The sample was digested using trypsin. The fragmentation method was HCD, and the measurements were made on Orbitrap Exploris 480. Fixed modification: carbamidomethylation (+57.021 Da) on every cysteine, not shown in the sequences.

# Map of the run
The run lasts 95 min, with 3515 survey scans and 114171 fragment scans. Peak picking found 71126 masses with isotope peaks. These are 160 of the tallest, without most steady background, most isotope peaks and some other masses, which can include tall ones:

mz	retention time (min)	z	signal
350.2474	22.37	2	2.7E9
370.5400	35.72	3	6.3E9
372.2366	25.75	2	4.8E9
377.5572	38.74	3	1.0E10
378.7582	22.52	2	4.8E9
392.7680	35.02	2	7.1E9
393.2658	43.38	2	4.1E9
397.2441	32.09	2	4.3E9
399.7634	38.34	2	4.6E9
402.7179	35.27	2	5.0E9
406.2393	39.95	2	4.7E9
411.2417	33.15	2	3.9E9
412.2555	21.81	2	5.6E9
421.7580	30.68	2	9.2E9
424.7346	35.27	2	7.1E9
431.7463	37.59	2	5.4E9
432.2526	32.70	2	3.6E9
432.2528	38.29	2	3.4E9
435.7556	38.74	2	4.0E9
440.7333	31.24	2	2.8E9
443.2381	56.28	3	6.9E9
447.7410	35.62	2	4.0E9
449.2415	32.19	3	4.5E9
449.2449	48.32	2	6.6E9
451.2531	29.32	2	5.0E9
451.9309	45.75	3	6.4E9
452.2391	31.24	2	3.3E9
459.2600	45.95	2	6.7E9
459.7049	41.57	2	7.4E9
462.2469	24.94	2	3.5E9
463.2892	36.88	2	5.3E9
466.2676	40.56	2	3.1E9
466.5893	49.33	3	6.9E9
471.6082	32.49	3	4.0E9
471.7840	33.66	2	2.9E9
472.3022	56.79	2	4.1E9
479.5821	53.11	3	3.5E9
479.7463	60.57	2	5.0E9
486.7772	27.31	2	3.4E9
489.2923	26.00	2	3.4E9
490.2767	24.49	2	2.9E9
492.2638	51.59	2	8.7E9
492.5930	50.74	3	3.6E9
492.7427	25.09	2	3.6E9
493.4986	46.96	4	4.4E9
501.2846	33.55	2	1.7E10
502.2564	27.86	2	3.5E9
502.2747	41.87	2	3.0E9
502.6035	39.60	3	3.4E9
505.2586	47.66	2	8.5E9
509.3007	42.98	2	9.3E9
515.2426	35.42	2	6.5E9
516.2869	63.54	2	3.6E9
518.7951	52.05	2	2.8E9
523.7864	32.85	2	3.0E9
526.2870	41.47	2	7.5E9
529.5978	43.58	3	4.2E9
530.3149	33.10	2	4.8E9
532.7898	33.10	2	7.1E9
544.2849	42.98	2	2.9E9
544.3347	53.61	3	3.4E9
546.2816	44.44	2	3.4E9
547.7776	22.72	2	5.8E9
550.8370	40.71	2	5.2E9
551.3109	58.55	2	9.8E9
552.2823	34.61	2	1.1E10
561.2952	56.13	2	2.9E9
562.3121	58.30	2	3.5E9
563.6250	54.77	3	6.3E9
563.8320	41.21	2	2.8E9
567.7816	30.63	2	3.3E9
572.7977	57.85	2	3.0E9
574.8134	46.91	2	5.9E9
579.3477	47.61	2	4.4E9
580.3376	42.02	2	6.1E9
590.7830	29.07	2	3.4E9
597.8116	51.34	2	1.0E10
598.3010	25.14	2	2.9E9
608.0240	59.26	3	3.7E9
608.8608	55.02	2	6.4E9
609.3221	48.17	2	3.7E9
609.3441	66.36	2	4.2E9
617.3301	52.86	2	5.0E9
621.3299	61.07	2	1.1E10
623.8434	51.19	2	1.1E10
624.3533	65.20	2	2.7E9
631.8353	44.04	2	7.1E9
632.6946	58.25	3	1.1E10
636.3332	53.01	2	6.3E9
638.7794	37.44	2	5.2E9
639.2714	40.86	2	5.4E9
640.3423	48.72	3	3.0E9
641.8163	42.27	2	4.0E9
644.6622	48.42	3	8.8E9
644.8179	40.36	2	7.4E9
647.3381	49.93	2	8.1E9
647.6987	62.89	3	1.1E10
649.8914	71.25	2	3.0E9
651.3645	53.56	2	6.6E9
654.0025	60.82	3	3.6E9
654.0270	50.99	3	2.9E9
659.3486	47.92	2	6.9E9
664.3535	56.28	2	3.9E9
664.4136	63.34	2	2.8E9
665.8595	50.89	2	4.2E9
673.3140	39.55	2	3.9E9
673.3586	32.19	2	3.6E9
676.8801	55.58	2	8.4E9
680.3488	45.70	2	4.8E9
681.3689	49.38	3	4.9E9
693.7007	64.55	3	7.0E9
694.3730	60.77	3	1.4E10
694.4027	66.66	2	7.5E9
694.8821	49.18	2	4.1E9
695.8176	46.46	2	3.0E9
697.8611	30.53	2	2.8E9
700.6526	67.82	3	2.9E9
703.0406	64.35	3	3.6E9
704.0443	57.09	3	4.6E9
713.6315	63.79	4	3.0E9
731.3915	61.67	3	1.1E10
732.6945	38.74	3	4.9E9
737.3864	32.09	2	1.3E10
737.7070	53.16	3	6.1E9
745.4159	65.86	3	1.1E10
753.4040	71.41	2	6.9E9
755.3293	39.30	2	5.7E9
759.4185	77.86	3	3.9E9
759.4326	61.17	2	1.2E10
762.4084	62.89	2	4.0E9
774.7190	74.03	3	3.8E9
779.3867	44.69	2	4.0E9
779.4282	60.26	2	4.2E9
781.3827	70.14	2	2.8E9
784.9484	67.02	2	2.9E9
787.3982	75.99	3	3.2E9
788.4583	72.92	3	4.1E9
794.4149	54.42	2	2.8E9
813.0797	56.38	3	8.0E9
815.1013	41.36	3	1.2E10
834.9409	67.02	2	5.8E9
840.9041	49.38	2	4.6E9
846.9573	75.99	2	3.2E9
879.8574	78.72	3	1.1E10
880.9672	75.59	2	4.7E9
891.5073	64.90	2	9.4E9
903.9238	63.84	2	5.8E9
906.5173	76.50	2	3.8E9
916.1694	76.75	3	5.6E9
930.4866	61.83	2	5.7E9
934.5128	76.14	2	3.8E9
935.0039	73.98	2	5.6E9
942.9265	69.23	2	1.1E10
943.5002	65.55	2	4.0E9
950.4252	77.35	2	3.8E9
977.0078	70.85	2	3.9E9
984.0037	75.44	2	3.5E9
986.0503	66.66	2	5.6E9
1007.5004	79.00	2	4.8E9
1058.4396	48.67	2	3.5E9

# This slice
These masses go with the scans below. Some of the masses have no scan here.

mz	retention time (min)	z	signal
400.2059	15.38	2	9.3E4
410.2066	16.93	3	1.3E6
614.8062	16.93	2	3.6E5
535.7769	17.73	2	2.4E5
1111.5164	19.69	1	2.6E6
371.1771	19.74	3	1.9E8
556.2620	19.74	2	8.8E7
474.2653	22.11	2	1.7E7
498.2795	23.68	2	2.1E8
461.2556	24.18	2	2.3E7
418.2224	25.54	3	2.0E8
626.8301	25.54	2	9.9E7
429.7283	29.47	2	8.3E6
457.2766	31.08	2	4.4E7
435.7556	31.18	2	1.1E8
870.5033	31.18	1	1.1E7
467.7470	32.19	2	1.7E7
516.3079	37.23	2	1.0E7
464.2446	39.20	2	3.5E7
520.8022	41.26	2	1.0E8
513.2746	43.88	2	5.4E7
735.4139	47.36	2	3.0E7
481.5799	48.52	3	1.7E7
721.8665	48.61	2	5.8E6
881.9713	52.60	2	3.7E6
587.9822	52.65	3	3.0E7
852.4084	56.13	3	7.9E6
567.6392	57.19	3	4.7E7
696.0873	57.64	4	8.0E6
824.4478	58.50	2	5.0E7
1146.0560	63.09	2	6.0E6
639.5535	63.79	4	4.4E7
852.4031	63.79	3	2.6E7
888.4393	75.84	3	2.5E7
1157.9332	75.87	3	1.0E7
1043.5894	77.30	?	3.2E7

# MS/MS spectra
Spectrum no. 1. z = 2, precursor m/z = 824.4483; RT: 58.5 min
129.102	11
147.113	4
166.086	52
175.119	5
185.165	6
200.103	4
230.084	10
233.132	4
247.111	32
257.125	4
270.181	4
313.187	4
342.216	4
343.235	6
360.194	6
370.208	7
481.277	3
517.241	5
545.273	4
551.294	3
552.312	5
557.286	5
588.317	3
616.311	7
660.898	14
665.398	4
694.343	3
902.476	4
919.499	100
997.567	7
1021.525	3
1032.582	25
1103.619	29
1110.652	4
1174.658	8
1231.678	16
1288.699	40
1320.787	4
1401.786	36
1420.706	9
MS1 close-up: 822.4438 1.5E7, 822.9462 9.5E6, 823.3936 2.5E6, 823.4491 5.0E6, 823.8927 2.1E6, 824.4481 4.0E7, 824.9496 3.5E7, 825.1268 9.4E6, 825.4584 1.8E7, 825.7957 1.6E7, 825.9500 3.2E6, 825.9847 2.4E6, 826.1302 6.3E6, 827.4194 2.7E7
Matched peaks: y1 +R 175.119 | y5 557.286 | y6 +H 694.343 | y9 +EVV 1021.525 | b3 +GLV 270.181
Possible sequences:
- GLVLDKEVVHPGMPR at M+1 (0.40)

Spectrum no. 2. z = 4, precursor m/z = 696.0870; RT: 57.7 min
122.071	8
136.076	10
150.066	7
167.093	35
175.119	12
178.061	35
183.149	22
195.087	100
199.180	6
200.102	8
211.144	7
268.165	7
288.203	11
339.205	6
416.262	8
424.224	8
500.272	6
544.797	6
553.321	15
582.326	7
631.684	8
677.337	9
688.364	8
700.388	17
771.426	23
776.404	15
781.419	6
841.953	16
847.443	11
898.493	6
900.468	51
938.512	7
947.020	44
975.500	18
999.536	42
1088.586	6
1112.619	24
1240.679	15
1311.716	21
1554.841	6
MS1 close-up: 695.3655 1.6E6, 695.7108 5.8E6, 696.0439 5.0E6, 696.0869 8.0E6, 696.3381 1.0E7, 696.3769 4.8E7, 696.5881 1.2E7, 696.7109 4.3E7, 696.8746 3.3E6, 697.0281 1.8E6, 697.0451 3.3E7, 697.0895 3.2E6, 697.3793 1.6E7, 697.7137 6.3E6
Matched peaks: y1 +R 175.119 | y2 +I 288.203 | y6 688.364 | Y immonium 136.076
Possible sequences:
- SPDEKLIEEAAEKAM[+15.9949]SYANPTSDIR (0.60)

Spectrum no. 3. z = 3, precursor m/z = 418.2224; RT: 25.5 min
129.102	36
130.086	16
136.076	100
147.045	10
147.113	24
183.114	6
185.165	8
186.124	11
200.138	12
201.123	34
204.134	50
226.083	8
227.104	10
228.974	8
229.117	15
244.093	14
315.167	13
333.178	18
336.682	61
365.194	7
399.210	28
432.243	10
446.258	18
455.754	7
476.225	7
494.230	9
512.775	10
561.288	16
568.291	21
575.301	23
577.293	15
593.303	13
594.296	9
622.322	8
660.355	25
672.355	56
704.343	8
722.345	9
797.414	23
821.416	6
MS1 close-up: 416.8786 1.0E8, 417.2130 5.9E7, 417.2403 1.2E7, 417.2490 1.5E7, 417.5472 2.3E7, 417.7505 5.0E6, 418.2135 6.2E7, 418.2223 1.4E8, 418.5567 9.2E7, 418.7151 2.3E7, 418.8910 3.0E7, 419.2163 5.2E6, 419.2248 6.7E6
Matched peaks: y1 +K 147.113 | y2 +G 204.134 | y3 +E 333.178 | y4 +V 432.243 | y5 +E 561.288 | y6 +V 660.355 | y7 +H 797.414 | y7 2+ 399.210 | y8 2+ +L 455.754 | y9 2+ +N 512.775 | y10 2+ +E 577.293 | b2 +VE 229.117 | b5 +NLH 593.303 | b7 +VE 821.416 | y1-H2O 129.102 | y1-NH3 130.086 | y2-H2O 186.124 | y10-H2O 2+ 568.291 | a2 201.123 | a3 315.167 | EN-H2O internal 226.083 | EN internal 244.093 | NLH internal 365.194
Possible sequences:
- VENLHVEVEGK (0.99)

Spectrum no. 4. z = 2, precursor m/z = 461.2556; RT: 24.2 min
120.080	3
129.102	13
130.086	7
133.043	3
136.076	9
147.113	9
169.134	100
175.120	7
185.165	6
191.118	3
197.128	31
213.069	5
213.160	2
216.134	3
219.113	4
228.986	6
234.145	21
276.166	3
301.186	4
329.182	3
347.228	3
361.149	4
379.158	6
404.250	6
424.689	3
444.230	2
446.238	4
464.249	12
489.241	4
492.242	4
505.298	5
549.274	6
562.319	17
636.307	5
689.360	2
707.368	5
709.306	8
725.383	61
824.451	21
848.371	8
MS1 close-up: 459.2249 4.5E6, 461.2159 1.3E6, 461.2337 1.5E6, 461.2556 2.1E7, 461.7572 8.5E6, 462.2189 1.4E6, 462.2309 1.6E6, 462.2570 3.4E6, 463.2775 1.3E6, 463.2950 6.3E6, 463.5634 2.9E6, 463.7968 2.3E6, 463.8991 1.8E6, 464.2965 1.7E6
Matched peaks: y1 +K 147.113 | y2 +S 234.145 | y3 +I 347.228 | y4 +G 404.250 | y5 +T 505.298 | y6 +G 562.319 | y7 +Y 725.383 | y8 +V 824.451 | b2 +PV 197.128 | y1-H2O 129.102 | y1-NH3 130.086 | y2-H2O 216.134 | y7-H2O 707.368 | a2 169.134 | GTGI internal 329.182 | YGTG internal 379.158 | Y immonium 136.076
Possible sequences:
- PVYGTGISK (0.99)

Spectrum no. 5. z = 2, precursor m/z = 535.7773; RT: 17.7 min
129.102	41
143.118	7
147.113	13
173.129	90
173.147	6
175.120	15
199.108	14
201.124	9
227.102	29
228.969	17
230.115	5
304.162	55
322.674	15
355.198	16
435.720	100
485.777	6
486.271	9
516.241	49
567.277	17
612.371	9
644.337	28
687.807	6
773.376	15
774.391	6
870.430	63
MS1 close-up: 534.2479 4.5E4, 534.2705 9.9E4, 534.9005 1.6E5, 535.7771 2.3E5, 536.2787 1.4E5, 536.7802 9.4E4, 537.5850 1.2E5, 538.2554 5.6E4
Matched peaks: y1 +R 175.120 | y2 +E 304.162 | y4 +PD 516.241 | y5 +K 644.337 | y5 2+ 322.674 | y6 +E 773.376 | y7 +P 870.430 | y7 2+ 435.720 | b2 +SL 201.124 | a2 173.129 | PE-CO internal 199.108 | PE internal 227.102 | PEK internal 355.198 | PEKPD internal 567.277
Possible sequences:
- SLPEKPDER (0.98)

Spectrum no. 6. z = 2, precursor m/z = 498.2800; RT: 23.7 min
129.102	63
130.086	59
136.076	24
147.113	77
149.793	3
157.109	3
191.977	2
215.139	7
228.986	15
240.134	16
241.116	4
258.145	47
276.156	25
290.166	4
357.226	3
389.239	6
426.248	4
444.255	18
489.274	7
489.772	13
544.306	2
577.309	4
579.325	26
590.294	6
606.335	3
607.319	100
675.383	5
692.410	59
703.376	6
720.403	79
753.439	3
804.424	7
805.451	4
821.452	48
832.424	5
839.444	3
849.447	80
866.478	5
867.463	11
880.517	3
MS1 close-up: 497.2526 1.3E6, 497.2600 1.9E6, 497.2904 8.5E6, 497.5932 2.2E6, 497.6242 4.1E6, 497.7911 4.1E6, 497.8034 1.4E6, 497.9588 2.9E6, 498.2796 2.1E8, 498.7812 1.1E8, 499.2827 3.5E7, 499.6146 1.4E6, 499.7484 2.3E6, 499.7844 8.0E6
Matched peaks: y1 +K 147.113 | y2 +E 276.156 | y3 +L 389.239 | y7 839.444 | b3 +RLS 357.226 | b4 +S 444.255 | b5 +Y 607.319 | b6 +L 720.403 | b7 +E 849.447 | y1-H2O 129.102 | y1-NH3 130.086 | y2-H2O 258.145 | b4-H2O 426.248 | b5-NH3 590.294 | b6-NH3 703.376 | b7-NH3 832.424 | a5 579.325 | a6 692.410 | a7 821.452 | precursor-H2O 2+ 489.274 | precursor-NH3 2+ 489.772 | Y immonium 136.076
Possible sequences:
- RLSSYLEK (0.99)

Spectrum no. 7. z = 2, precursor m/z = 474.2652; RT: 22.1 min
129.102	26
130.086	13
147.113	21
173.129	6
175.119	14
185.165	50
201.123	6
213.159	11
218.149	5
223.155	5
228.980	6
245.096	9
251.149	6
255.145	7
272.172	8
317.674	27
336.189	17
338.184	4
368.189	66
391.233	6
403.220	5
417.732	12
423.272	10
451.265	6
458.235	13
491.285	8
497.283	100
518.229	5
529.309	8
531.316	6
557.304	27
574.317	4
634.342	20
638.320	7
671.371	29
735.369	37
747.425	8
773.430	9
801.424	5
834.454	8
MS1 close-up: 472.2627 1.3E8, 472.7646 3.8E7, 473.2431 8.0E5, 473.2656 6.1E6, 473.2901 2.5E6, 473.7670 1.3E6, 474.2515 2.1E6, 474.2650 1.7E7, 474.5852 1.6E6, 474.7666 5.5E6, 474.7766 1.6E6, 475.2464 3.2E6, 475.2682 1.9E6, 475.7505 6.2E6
Matched peaks: y1 +K 147.113 | y2 +A 218.149 | y5 +SSV 491.285 | y6 +M[+15.9949] 638.320 | y7 +P 735.369 | y7 2+ 368.189 | b2 +VL 213.159 | b8 801.424 | y1-H2O 129.102 | y1-NH3 130.086 | y2-NH3 201.123 | y6-CH4SO 574.317 | y7-CH4SO 671.371 | y7-CH4SO 2+ 336.189 | a2 185.165 | PM[+15.9949]SSV internal 518.229
Possible sequences:
- VLPM[+15.9949]SSVAK (0.99)

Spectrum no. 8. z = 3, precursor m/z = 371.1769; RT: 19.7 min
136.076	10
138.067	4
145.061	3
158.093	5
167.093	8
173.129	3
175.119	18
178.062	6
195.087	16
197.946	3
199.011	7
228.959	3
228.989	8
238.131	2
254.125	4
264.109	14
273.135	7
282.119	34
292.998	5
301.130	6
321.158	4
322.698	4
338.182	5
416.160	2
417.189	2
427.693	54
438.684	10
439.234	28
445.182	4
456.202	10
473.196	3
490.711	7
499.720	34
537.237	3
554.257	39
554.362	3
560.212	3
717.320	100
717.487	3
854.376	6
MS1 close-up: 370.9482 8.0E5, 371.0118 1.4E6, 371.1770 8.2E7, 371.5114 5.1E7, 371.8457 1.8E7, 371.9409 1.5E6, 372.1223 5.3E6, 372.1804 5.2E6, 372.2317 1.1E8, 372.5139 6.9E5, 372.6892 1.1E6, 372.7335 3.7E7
Matched peaks: y1 +R 175.119 | y2 +Y 338.182 | y3 +T 439.234 | y4 +D 554.257 | y5 +Y 717.320 | y6 +H 854.376 | y6 2+ 427.693 | y7 2+ +G 456.202 | y8 2+ +S 499.720 | y1-NH3 158.093 | y2-NH3 321.158 | y8-H2O 2+ 490.711 | a2 173.129 | SG internal 145.061 | GH-CO internal 167.093 | GH internal 195.087 | SGH-H2O internal 264.109 | HY-CO internal 273.135 | SGH internal 282.119 | HY internal 301.130 | HYD internal 416.160 | SGHY internal 445.182 | Y immonium 136.076
Possible sequences:
- ISGHYDTYR (0.99)

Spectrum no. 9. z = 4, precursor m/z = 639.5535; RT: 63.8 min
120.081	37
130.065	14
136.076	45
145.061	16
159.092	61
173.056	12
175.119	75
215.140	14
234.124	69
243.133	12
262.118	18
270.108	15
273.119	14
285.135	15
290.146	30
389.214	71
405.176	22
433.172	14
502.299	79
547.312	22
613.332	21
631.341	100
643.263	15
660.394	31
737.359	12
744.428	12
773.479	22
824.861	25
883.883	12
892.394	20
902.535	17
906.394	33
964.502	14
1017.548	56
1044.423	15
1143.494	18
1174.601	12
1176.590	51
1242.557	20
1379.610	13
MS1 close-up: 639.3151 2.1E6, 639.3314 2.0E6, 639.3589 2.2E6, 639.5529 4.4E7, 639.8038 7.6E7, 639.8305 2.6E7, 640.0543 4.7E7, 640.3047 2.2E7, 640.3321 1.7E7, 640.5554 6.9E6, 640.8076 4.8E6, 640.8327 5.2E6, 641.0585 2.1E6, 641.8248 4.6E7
Matched peaks: y1 +R 175.119 | y2 +D 290.146 | y3 +V 389.214 | y4 +I 502.299 | y5 +E 631.341 | y6 +I 744.428 | y8 +GY 964.502 | y10 +PD 1176.590 | b2 +DG 173.056 | b5 +WFH 643.263 | b10 1044.423 | b11 +V 1143.494 | b12 +V 1242.557 | b13 +H 1379.610 | b16 2+ +PDG 824.861 | b17 2+ +Y 906.394 | y2-NH3 273.119 | y5-H2O 613.332 | a2 145.061 | IE-CO internal 215.140 | IE internal 243.133 | PDG internal 270.108 | FH internal 285.135 | PDGY internal 433.172 | F immonium 120.081 | Y immonium 136.076 | W immonium 159.092
Possible sequences:
- DGWFHSGDAAVVHPDGYIEIVDR (0.99)

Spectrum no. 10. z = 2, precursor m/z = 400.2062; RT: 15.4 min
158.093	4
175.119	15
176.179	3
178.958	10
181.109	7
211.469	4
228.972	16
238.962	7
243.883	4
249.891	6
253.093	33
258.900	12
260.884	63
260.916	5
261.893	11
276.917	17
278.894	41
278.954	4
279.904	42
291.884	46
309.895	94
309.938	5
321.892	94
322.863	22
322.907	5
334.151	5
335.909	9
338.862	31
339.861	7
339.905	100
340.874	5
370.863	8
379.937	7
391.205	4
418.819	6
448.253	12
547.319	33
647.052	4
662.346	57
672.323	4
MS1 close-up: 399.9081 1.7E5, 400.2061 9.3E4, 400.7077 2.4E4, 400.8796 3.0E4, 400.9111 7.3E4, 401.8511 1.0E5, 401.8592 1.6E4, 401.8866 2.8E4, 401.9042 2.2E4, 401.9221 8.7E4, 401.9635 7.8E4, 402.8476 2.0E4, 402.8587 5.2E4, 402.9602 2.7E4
Matched peaks: y1 +R 175.119 | y4 +SSV 448.253 | y5 +V 547.319 | y6 +D 662.346 | b2 +HD 253.093 | y1-NH3 158.093 | b3-H2O 334.151 | precursor-H2O 2+ 391.205
Possible sequences:
- HDVSSVR (0.80)

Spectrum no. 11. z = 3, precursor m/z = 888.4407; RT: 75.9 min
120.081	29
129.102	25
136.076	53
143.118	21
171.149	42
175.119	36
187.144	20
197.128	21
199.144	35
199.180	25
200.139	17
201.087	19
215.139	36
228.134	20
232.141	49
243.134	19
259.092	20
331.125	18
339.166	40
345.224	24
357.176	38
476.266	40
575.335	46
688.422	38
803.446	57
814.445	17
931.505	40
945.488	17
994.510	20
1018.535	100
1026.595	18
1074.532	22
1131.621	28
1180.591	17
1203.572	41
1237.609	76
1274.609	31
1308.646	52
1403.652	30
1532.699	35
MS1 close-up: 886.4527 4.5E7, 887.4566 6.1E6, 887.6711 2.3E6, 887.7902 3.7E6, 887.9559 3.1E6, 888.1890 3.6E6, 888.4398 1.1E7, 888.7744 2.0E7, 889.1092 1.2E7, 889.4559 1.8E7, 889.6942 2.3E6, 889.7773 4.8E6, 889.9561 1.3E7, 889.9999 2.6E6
Matched peaks: none
Possible sequences: none found

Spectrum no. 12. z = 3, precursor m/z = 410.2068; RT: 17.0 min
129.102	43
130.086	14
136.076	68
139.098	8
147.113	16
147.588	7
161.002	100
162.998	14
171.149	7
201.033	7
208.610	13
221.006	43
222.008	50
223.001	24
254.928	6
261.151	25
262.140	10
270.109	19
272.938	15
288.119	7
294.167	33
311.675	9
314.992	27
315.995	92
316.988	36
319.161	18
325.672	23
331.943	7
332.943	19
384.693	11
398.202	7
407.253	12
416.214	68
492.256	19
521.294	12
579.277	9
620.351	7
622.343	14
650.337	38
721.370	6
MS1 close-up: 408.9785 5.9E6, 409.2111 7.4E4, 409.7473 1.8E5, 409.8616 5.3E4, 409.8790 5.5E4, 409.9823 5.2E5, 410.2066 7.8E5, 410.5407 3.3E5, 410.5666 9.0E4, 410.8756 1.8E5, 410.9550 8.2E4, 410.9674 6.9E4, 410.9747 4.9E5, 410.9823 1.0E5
Matched peaks: y1 +K 147.113 | y2 +D 262.140 | y3 +G 319.161 | y4 +P 416.214 | y4 2+ 208.610 | y5 +Y 579.277 | b2 +RH 294.167 | b2 2+ 147.588 | b3 +L 407.253 | b4 +N 521.294 | b4 2+ 261.151 | b5 +E 650.337 | b5 2+ 325.672 | y1-H2O 129.102 | y1-NH3 130.086 | y4-H2O 398.202 | a5 622.343 | PGD internal 270.109 | Y immonium 136.076
Possible sequences:
- RHLNEYPGDK (0.99)

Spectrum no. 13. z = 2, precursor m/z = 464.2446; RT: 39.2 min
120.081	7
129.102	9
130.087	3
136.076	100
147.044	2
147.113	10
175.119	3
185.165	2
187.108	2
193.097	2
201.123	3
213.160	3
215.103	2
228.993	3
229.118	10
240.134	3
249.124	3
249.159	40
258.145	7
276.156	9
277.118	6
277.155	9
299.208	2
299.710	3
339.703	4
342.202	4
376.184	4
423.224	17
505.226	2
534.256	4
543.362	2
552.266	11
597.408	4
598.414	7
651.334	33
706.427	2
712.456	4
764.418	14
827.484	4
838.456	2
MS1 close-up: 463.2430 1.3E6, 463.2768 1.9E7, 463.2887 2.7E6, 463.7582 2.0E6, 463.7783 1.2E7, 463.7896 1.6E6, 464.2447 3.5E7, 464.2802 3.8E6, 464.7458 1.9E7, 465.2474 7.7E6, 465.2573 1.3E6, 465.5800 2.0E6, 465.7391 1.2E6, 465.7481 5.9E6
Matched peaks: y1 +K 147.113 | y2 +E 276.156 | y3 +F 423.224 | y4 +E 552.266 | y5 +V 651.334 | y6 +L 764.418 | b2 +YL 277.155 | y1-H2O 129.102 | y1-NH3 130.087 | y2-H2O 258.145 | y4-H2O 534.256 | a2 249.159 | LV-CO internal 185.165 | VE-CO internal 201.123 | LV internal 213.160 | VE internal 229.118 | EF-CO internal 249.124 | EF internal 277.118 | LVE internal 342.202 | VEFE internal 505.226 | F immonium 120.081 | Y immonium 136.076
Possible sequences:
- YLVEFEK (0.99)

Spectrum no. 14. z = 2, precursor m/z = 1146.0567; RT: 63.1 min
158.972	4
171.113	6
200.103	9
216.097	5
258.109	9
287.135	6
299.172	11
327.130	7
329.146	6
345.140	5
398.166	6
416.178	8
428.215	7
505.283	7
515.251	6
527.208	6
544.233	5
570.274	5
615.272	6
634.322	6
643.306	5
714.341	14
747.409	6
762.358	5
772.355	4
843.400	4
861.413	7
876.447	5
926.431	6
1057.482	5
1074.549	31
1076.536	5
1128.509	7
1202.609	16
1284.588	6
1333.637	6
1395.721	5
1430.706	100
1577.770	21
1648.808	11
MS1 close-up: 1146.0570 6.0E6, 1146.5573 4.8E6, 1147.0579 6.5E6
Matched peaks: y5 505.283 | y6 +E 634.322 | y7 +L 747.409 | y8 +Q[+0.9840] 876.447 | y10 +PT 1074.549 | y12 +GA 1202.609 | y13 +M 1333.637 | y14 +P 1430.706 | y15 +F 1577.770 | y16 +A 1648.808 | b2 +VA 171.113 | b3 +Q 299.172 | b4 +E 428.215 | b5 +S 515.251 | b6 +Q 643.306 | b7 +A 714.341 | b8 +F 861.413 | b8-H2O 843.400 | b11-H2O 1128.509 | AQ internal 200.103 | SQ internal 216.097 | QE internal 258.109 | SQA internal 287.135 | QES-H2O internal 327.130 | AQE internal 329.146 | QES internal 345.140 | AQES internal 416.178 | PTQ[+0.9840]LE internal 570.274
Possible sequences:
- VAQESQAFPMGAPTQ[+0.9840]LEMAGVK (0.98)

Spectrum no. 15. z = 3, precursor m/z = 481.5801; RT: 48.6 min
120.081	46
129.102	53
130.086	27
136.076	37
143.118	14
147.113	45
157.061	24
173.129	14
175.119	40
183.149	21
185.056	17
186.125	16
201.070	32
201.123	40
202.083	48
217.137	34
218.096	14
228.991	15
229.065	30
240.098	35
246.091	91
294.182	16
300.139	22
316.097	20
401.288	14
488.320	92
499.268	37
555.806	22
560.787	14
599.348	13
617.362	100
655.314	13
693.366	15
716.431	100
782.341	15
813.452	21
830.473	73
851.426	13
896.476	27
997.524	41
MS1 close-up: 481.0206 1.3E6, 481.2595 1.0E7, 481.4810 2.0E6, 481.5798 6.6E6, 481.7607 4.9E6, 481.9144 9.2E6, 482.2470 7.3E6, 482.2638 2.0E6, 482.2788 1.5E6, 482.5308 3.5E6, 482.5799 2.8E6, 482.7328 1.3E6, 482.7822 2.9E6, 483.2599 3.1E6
Matched peaks: y1 +K 147.113 | y2 +F 294.182 | y6 896.476 | y7 +T 997.524 | y7 2+ 499.268 | y8 2+ +L 555.806 | b2 +SN 202.083 | y1-H2O 129.102 | y1-NH3 130.086 | y5-NH3 693.366 | b2-NH3 185.056 | b3-NH3 316.097 | F immonium 120.081 | Y immonium 136.076
Possible sequences:
- SNMLTWRPYFK (0.99)

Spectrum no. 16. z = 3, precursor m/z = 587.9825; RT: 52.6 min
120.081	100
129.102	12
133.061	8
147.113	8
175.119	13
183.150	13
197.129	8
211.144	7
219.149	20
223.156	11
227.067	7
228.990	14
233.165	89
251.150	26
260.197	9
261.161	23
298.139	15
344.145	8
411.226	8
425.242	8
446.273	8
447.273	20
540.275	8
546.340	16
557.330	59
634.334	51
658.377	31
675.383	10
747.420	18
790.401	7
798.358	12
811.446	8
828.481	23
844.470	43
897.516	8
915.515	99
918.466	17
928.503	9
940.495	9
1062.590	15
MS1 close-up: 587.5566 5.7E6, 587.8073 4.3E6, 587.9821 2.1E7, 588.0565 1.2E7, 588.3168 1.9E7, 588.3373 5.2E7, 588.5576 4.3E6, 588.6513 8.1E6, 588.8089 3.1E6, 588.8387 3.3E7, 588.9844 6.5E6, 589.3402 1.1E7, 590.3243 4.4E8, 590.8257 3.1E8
Matched peaks: y1 +R 175.119 | y4 +ISA 446.273 | y6 +GM 634.334 | y7 +L 747.420 | y8 +P 844.470 | b2 +HL 251.150 | b4 +PV 447.273 | b5 +V 546.340 | b6 +E 675.383 | b7 +D 790.401 | b8 +Q 918.466 | a2 223.156 | VED internal 344.145 | PVVE internal 425.242
Possible sequences:
- HLPVVEDQPLGMISAR (0.99)

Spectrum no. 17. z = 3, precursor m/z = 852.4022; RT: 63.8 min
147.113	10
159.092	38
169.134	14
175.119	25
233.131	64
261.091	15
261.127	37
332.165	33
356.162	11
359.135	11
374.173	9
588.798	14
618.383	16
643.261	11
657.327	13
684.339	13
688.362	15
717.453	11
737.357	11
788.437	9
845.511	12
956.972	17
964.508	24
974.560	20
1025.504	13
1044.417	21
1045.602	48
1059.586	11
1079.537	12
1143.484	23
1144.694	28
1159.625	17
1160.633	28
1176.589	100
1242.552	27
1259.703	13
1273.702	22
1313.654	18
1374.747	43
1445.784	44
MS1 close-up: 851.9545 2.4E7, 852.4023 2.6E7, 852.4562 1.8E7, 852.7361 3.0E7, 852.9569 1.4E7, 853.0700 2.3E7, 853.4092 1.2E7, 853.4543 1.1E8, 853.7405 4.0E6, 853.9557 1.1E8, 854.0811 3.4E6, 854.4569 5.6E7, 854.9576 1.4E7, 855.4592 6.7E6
The same neutral mass as scan 9, in a different charge state and at about the same time. Recurring here: scan 9's b5, b10, b11, b12, y1, y8 and y10.
Matched peaks: y1 +R 175.119 | y8 964.508 | y9 +D 1079.537 | y10 +P 1176.589 | y10 2+ 588.798 | y11 +H 1313.654 | y11 2+ 657.327 | y18 2+ 956.972 | y19 2+ +H 1025.504 | b3 +DGW 359.135 | b5 +FH 643.261 | b10 1044.417 | b11 +V 1143.484 | b12 +V 1242.552 | W immonium 159.092
Possible sequences:
- DGWFHSGDAAVVHPDGYIEIVDR (0.90)

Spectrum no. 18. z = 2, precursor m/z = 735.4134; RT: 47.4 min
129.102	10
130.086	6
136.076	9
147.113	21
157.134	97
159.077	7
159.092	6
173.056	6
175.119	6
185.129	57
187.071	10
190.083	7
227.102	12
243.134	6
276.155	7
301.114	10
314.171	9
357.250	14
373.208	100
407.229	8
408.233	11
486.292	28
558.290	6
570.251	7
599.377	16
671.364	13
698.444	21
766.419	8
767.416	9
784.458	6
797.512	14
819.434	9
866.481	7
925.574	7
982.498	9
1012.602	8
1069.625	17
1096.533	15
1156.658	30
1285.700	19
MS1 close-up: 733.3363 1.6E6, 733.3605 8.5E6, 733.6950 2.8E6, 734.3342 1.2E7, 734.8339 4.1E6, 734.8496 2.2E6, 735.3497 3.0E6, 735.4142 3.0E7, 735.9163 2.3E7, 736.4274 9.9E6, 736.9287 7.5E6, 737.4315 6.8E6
Matched peaks: y1 +K 147.113 | y2 +E 276.155 | y3 +P 373.208 | y4 +L 486.292 | y5 +L 599.377 | y6 +V 698.444 | y7 +V 797.512 | y8 +Q 925.574 | y9 +S 1012.602 | y10 +G 1069.625 | y11 +S 1156.658 | y12 +E 1285.700 | b2 +AL 185.129 | b3 +E 314.171 | y1-H2O 129.102 | y1-NH3 130.086 | a2 157.134 | PE internal 227.102 | LE internal 243.134
Possible sequences:
- ALESGSQVVLLPEK (0.99)

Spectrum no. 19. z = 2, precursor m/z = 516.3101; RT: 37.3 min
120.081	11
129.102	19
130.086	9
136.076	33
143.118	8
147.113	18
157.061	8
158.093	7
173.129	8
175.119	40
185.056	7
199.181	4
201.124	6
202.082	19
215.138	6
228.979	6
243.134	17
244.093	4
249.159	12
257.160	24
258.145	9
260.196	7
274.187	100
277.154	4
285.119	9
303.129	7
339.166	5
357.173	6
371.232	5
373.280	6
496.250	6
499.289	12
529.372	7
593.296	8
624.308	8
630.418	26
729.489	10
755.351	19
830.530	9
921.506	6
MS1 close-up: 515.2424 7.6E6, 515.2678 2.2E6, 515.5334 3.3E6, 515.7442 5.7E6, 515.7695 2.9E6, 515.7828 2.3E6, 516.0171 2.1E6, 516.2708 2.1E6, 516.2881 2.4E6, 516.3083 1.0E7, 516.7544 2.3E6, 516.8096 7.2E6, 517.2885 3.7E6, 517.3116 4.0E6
Matched peaks: y1 +K 147.113 | y2 +L 260.196 | y3 +L 373.280 | y5 +GV 529.372 | y6 +T 630.418 | y7 +V 729.489 | y8 +T 830.530 | b2 +SN 202.082 | b3 +T 303.129 | y1-H2O 129.102 | y1-NH3 130.086 | b2-NH3 185.056 | b3-H2O 285.119 | VTG internal 258.145 | TGVL internal 371.232
Possible sequences:
- SNTVTGVLLK (0.98)

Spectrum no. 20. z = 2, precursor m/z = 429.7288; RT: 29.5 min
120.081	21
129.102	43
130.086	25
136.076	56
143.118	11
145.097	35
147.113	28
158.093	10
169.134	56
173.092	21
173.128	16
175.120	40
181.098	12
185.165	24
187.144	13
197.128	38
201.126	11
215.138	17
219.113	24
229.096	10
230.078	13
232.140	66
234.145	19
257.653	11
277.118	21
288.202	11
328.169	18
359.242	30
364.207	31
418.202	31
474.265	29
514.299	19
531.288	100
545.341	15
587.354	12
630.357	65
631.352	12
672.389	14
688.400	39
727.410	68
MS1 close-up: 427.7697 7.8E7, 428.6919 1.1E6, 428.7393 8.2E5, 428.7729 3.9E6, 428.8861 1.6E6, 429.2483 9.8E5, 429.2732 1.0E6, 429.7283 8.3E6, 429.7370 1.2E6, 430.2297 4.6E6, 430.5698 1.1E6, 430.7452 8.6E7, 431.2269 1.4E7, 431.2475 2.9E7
Matched peaks: y1 +R 175.120 | y2 +G 232.140 | y4 +AD 418.202 | y5 +L 531.288 | y6 +V 630.357 | y7 +P 727.410 | y7 2+ 364.207 | b3 +MPV 328.169 | y1-NH3 158.093
Possible sequences:
- MPVLADGR (0.99)

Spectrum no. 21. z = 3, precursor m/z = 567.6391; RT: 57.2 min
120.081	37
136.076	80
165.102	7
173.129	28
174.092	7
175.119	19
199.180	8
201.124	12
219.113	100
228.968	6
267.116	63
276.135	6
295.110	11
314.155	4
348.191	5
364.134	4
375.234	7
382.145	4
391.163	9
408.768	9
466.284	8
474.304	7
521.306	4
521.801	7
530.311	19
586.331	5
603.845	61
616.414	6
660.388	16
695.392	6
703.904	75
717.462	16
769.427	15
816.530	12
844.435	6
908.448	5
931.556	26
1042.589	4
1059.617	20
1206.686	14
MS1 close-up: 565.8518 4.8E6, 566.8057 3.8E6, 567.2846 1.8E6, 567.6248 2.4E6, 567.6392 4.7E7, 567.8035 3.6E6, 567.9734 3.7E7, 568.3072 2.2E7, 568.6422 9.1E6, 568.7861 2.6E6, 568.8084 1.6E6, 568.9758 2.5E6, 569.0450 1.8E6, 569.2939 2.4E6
Matched peaks: y1 +R 175.119 | y3 +TV 375.234 | y4 +V 474.304 | y5 +K[+14.0157] 616.414 | y6 +T 717.462 | y7 +V 816.530 | y7 2+ 408.768 | y8 +D 931.556 | y8 2+ 466.284 | y9 +Q 1059.617 | y9 2+ 530.311 | y10 +F 1206.686 | y10 2+ 603.845 | y11 2+ +L 660.388 | y12 2+ +S 703.904 | y13 2+ +M 769.427 | b2 +YM 295.110 | b3 +S 382.145 | y9-NH3 1042.589 | y9-H2O 2+ 521.306 | y9-NH3 2+ 521.801 | y12-NH3 2+ 695.392 | b3-H2O 364.134 | a2 267.116 | SL-CO internal 173.129 | SL internal 201.124 | FQ internal 276.135 | SLF internal 348.191 | FQD internal 391.163 | F immonium 120.081 | Y immonium 136.076
Possible sequences:
- YMSLFQDVTK[+14.0157]VTVR (0.90)

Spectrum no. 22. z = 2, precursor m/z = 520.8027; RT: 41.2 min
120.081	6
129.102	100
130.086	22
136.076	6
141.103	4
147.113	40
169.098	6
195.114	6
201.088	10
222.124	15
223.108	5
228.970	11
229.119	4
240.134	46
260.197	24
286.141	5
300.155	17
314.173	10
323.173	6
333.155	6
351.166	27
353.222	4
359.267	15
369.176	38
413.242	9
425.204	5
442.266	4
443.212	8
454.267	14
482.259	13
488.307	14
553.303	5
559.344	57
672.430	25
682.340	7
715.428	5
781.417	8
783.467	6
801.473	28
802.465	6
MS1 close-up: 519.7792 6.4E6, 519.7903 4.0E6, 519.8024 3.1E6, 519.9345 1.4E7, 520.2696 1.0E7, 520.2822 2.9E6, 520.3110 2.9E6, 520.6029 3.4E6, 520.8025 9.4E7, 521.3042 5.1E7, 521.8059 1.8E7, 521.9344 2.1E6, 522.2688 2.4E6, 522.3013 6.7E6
Matched peaks: y1 +K 147.113 | y2 +L 260.197 | y3 +V 359.267 | y4 +E 488.307 | y5 +A 559.344 | y6 +I 672.430 | y7 +E 801.473 | b2 +[-17.0265]-QK 240.134 | b3 +E 369.176 | b4 +I 482.259 | b5 +A 553.303 | b6 +E 682.340 | b7 +V 781.417 | y1-H2O 129.102 | y1-NH3 130.086 | y7-H2O 783.467 | b2-H2O 222.124 | b2-NH3 223.108 | b3-H2O 351.166 | b6-NH3 2+ 333.155 | a4 454.267 | AE internal 201.088 | EV internal 229.119 | AEV internal 300.155 | EIA internal 314.173 | IAEV internal 413.242 | KEIA internal 442.266 | EIAE internal 443.212
Possible sequences:
- [-17.0265]-QKEIAEVLK (0.99)

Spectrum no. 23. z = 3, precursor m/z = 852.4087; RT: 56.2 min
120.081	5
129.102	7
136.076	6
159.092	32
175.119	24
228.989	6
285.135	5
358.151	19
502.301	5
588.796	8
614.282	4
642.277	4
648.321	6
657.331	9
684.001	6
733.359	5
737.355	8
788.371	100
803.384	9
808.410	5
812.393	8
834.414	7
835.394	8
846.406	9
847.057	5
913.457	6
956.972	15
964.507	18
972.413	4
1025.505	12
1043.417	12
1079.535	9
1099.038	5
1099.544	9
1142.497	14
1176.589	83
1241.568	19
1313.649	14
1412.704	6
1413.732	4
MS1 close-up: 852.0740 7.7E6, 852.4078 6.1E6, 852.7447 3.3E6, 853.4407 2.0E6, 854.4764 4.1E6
The same neutral mass as scan 9, at another charge, but 8 min earlier. The peaks in common include that scan's y1, y4, y8 and y10.
Matched peaks: y1 +R 175.119 | y4 +IVD 502.301 | y8 964.507 | y9 +D 1079.535 | y10 +P 1176.589 | y10 2+ 588.796 | y11 +H 1313.649 | y11 2+ 657.331 | y12 +V 1412.704 | y17 2+ 913.457 | y18 2+ +S 956.972 | y19 2+ +H 1025.505 | y20 2+ +F 1099.038 | y11-H2O 2+ 648.321 | precursor-H2O 3+ 846.406 | FH internal 285.135 | F immonium 120.081 | Y immonium 136.076 | W immonium 159.092 | y20 2+ iso1 1099.544
Possible sequences:
- DGWFHSGDAAVVHPDGYIEIVDR (0.90)

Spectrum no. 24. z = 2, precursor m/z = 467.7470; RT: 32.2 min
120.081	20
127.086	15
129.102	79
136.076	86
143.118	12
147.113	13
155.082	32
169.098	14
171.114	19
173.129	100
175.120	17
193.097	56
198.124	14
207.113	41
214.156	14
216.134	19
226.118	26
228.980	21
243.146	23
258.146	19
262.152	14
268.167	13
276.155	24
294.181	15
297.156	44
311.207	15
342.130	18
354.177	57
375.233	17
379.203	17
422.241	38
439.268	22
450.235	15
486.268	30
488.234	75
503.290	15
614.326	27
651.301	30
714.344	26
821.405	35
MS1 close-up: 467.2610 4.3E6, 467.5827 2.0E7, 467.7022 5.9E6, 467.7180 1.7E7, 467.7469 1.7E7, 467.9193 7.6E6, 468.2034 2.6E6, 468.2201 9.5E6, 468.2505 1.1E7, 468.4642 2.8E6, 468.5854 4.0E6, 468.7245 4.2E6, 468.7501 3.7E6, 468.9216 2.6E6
Matched peaks: y1 +K 147.113 | y2 +E 276.155 | y4 +PD 488.234 | y5 +Y 651.301 | y7 +GI 821.405 | b2 +IG 171.114 | y1-H2O 129.102 | y2-H2O 258.146 | a2 143.118 | PDE internal 342.130 | Y immonium 136.076
Possible sequences:
- IGIYPDEK (0.95)

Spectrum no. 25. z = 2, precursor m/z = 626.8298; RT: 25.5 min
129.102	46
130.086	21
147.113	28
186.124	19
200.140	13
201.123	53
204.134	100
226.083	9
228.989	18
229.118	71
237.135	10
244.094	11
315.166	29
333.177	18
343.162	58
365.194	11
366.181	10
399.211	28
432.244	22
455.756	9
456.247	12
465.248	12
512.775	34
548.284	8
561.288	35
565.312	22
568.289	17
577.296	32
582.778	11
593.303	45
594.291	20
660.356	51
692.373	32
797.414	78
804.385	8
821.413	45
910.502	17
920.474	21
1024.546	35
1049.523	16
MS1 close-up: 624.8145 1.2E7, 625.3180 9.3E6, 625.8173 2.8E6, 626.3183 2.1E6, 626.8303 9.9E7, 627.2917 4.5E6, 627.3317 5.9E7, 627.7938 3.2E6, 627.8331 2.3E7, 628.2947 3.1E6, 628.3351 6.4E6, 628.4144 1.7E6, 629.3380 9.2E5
The same neutral mass as scan 3, at another charge and at about the same time. Shared peaks include scan 3's y4, y5, y6, y7, y7 2+, y8 2+, y9 2+ and y10 2+.
Matched peaks: y1 +K 147.113 | y2 +G 204.134 | y3 +E 333.177 | y4 +V 432.244 | y5 +E 561.288 | y6 +V 660.356 | y7 +H 797.414 | y7 2+ 399.211 | y8 +L 910.502 | y8 2+ 455.756 | y9 +N 1024.546 | y9 2+ 512.775 | y10 2+ +E 577.296 | b2 +VE 229.118 | b3 +N 343.162 | b4 +L 456.247 | b5 +H 593.303 | b6 +V 692.373 | b7 +E 821.413 | b8 +V 920.474 | b9 +E 1049.523 | y1-H2O 129.102 | y1-NH3 130.086 | y2-H2O 186.124 | y10-H2O 2+ 568.289 | b7-NH3 804.385 | a2 201.123 | a3 315.166 | a5 565.312 | EN-H2O internal 226.083 | HV internal 237.135 | EN internal 244.094 | NLH internal 365.194 | HVEV internal 465.248
Possible sequences:
- VENLHVEVEGK (0.99)

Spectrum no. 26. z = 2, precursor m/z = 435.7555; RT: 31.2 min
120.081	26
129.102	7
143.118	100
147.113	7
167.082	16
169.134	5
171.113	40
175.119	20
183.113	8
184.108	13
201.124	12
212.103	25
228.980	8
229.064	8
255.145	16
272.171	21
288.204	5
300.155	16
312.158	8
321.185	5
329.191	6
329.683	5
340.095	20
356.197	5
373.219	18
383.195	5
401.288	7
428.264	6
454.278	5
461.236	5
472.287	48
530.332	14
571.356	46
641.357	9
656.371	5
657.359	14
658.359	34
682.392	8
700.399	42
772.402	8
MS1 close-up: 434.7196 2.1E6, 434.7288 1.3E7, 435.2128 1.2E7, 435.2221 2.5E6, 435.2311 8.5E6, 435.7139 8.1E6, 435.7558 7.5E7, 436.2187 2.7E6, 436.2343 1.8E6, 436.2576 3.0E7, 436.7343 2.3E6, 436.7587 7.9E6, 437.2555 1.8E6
Matched peaks: y1 +R 175.119 | y2 +P 272.171 | y3 +T 373.219 | y4 +V 472.287 | y5 +V 571.356 | y6 +E 700.399 | b2 +GL 171.113 | b3 +E 300.155 | y2-NH3 255.145 | y3-NH3 356.197 | y4-H2O 454.278 | y6-H2O 682.392 | a2 143.118 | VT-H2O internal 183.113 | VT internal 201.124
Possible sequences:
- GLEVVTPR (0.99)

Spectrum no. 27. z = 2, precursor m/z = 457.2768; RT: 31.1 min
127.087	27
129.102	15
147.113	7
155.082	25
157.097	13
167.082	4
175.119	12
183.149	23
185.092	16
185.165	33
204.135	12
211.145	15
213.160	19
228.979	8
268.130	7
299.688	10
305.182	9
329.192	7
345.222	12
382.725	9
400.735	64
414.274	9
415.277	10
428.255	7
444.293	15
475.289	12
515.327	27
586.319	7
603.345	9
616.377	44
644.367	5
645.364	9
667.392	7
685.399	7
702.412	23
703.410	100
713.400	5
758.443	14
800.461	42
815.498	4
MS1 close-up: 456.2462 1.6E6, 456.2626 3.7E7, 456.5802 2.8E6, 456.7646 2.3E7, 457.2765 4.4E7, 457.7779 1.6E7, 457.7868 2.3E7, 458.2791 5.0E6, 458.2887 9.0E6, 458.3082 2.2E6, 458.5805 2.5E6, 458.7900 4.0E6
Matched peaks: y1 +R 175.119 | y3 +GI 345.222 | y4 +V 444.293 | y5 +A 515.327 | y6 +T 616.377 | y7 +S 703.410 | y8 +P 800.461 | y8 2+ 400.735 | b2 +LP 211.145 | y6-H2O 2+ 299.688 | y7-H2O 685.399 | a2 183.149 | VG-CO internal 129.102 | VG internal 157.097 | PS-H2O internal 167.082 | PS internal 185.092
Possible sequences:
- LPSTAVGIR (0.99)

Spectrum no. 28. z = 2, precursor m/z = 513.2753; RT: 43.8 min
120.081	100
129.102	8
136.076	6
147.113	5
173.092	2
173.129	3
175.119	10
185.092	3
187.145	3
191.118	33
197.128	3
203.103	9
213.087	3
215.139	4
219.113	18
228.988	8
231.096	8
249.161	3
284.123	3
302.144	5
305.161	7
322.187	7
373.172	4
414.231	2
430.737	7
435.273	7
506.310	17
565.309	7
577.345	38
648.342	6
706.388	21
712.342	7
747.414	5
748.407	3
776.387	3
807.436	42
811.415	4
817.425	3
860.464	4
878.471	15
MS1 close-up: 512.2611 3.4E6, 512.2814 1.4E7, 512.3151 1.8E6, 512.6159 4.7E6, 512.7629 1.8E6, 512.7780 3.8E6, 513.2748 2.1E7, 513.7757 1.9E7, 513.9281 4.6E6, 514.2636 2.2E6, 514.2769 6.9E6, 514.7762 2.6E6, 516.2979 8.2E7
Matched peaks: y1 +R 175.119 | y2 +F 322.187 | y3 +I 435.273 | y4 +A 506.310 | y5 +A 577.345 | y6 +E 706.388 | y7 +T 807.436 | y8 +A 878.471 | b2 +FA 219.113 | y2-NH3 305.161 | y8-H2O 860.464 | y8-H2O 2+ 430.737 | a2 191.118 | AT internal 173.092 | TE-CO internal 203.103 | TE-H2O internal 213.087 | TE internal 231.096 | ATEA internal 373.172 | F immonium 120.081
Possible sequences:
- FATEAAIFR (0.99)

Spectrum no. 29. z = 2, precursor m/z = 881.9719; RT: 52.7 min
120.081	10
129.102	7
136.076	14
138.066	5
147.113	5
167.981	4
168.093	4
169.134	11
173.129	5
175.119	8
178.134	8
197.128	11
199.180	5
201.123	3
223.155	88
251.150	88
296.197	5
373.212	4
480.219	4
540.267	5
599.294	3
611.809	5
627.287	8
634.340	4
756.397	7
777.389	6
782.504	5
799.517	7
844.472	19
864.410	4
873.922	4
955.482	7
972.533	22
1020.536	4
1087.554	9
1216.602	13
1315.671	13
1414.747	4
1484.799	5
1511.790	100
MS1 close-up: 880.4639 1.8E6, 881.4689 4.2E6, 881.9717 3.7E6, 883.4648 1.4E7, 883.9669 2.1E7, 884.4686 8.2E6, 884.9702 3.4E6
Matched peaks: y1 +R 175.119 | y6 634.340 | y8 +PL 844.472 | y9 +Q 972.533 | y10 +D 1087.554 | y11 +E 1216.602 | y12 +V 1315.671 | y13 +V 1414.747 | y14 +P 1511.790 | y14 2+ 756.397 | b2 +HL 251.150 | a2 223.155 | PV-CO internal 169.134 | IS-CO internal 173.129 | PV internal 197.128 | IS internal 201.123 | PVV internal 296.197 | PVVED internal 540.267
Possible sequences:
- HLPVVEDQPLGMISAR at M+1 (0.99)

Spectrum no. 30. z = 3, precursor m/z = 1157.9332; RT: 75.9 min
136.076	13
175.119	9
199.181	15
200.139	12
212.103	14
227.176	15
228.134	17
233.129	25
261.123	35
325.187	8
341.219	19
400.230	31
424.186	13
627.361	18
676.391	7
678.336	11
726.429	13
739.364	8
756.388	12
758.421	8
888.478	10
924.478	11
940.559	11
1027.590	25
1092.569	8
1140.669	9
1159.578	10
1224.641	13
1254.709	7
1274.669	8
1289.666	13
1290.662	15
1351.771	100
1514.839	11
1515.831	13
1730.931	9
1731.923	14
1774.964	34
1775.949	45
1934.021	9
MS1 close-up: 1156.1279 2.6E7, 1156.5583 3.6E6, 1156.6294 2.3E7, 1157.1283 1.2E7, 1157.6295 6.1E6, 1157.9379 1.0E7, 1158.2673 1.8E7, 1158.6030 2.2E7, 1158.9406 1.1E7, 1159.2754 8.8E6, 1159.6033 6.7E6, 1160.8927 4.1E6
Matched peaks: y1 +R 175.119 | y3 +PQ 400.230 | y5 +NL 627.361 | y6 +V 726.429 | y8 +TL 940.559 | y9 +S 1027.590 | y10 +L 1140.669 | y11 +N 1254.709 | y12 +P 1351.771 | y12 2+ 676.391 | y13 +Y 1514.839 | y15 +PY 1774.964 | y23 2+ 1274.669 | b2 +IL 227.176 | b7 756.388 | b9 +PA 924.478 | b12 +SVN 1224.641 | b7-NH3 739.364 | b11-H2O 1092.569 | a2 199.181 | NL-CO internal 200.139 | NP internal 212.103 | NL internal 228.134 | PY-CO internal 233.129 | PY internal 261.123 | PNL internal 325.187 | PYY internal 424.186 | Y immonium 136.076 | y13 iso1 1515.831
Possible sequences:
- ILTEQGNPASVNMAIGTPYYPNLSTLVNLPQR (0.90)

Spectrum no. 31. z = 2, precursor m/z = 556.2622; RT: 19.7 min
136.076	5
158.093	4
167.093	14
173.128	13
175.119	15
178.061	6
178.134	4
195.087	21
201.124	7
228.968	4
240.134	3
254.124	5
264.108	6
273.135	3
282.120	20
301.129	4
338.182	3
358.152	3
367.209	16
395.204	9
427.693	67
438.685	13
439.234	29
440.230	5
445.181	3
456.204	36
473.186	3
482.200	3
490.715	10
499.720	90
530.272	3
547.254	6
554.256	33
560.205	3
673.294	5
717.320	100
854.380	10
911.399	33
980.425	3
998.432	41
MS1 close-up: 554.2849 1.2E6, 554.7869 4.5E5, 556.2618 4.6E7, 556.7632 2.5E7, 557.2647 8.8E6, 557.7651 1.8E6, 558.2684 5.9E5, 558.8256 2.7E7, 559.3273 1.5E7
The same neutral mass as scan 8, at another charge and at about the same time. Recurring here: that scan's y2, y3, y4, y5, y6, y6 2+, y7 2+ and y8 2+.
Matched peaks: y1 +R 175.119 | y2 +Y 338.182 | y3 +T 439.234 | y4 +D 554.256 | y5 +Y 717.320 | y6 +H 854.380 | y6 2+ 427.693 | y7 +G 911.399 | y7 2+ 456.204 | y8 +S 998.432 | y8 2+ 499.720 | b2 +IS 201.124 | b4 +GH 395.204 | b6 +YD 673.294 | y1-NH3 158.093 | y8-H2O 980.425 | y8-H2O 2+ 490.715 | b3-H2O 240.134 | a2 173.128 | a4 367.209 | precursor-H2O 2+ 547.254 | GH-CO internal 167.093 | GH internal 195.087 | SGH-H2O internal 264.108 | HY-CO internal 273.135 | SGH internal 282.120 | HY internal 301.129 | GHY internal 358.152 | SGHY internal 445.181 | Y immonium 136.076
Possible sequences:
- ISGHYDTYR (0.99)

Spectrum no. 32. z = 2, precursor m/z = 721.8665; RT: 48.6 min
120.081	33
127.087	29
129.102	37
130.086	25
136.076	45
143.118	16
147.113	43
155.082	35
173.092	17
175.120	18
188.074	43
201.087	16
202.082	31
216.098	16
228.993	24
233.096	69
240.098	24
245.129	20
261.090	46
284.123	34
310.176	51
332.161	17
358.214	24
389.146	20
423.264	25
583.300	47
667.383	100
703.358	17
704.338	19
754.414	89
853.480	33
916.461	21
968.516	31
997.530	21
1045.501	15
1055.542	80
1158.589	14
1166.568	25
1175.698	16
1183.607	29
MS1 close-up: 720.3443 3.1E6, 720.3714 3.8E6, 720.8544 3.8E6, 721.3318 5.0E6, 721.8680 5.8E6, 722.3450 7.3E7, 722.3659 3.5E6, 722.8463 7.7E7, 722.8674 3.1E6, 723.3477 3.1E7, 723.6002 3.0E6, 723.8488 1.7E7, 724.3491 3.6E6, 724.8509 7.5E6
The same neutral mass as scan 15, in a different charge state and at about the same time. Shared peaks include scan 15's b2, y1 and y7.
Matched peaks: y1 +K 147.113 | y7 997.530 | b2 +SN 202.082 | y1-H2O 129.102 | y1-NH3 130.086 | F immonium 120.081 | Y immonium 136.076
Possible sequences:
- SNMLTWRPYFK (0.90)

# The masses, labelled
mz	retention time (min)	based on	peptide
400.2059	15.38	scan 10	HDVSSVR (uncertain)
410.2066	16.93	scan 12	RHLNEYPGDK
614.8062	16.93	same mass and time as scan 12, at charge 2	RHLNEYPGDK
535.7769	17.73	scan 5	SLPEKPDER
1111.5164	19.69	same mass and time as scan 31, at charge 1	ISGHYDTYR
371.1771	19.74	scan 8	ISGHYDTYR
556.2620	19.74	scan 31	ISGHYDTYR
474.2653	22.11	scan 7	VLPM[+15.9949]SSVAK
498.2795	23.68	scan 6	RLSSYLEK
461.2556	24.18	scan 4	PVYGTGISK
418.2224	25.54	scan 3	VENLHVEVEGK
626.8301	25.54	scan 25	VENLHVEVEGK
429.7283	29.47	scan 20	MPVLADGR
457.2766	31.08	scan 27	LPSTAVGIR
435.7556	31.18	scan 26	GLEVVTPR
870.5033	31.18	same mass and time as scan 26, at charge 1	GLEVVTPR
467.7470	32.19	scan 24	IGIYPDEK
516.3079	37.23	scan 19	SNTVTGVLLK
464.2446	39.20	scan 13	YLVEFEK
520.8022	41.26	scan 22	[-17.0265]-QKEIAEVLK
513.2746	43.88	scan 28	FATEAAIFR
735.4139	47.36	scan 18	ALESGSQVVLLPEK
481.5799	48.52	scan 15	SNMLTWRPYFK
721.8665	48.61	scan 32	SNMLTWRPYFK
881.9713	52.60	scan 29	HLPVVEDQPLGMISAR at M+1
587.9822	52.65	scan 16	HLPVVEDQPLGMISAR
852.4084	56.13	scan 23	DGWFHSGDAAVVHPDGYIEIVDR
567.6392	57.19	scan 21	YMSLFQDVTK[+14.0157]VTVR
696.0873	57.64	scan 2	SPDEKLIEEAAEKAM[+15.9949]SYANPTSDIR (uncertain)
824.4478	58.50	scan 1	GLVLDKEVVHPGMPR at M+1 (only a guess)
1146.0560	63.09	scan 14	VAQESQAFPMGAPTQ[+0.9840]LEMAGVK
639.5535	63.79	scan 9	DGWFHSGDAAVVHPDGYIEIVDR
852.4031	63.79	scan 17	DGWFHSGDAAVVHPDGYIEIVDR
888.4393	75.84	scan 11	unknown
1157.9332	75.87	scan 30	ILTEQGNPASVNMAIGTPYYPNLSTLVNLPQR
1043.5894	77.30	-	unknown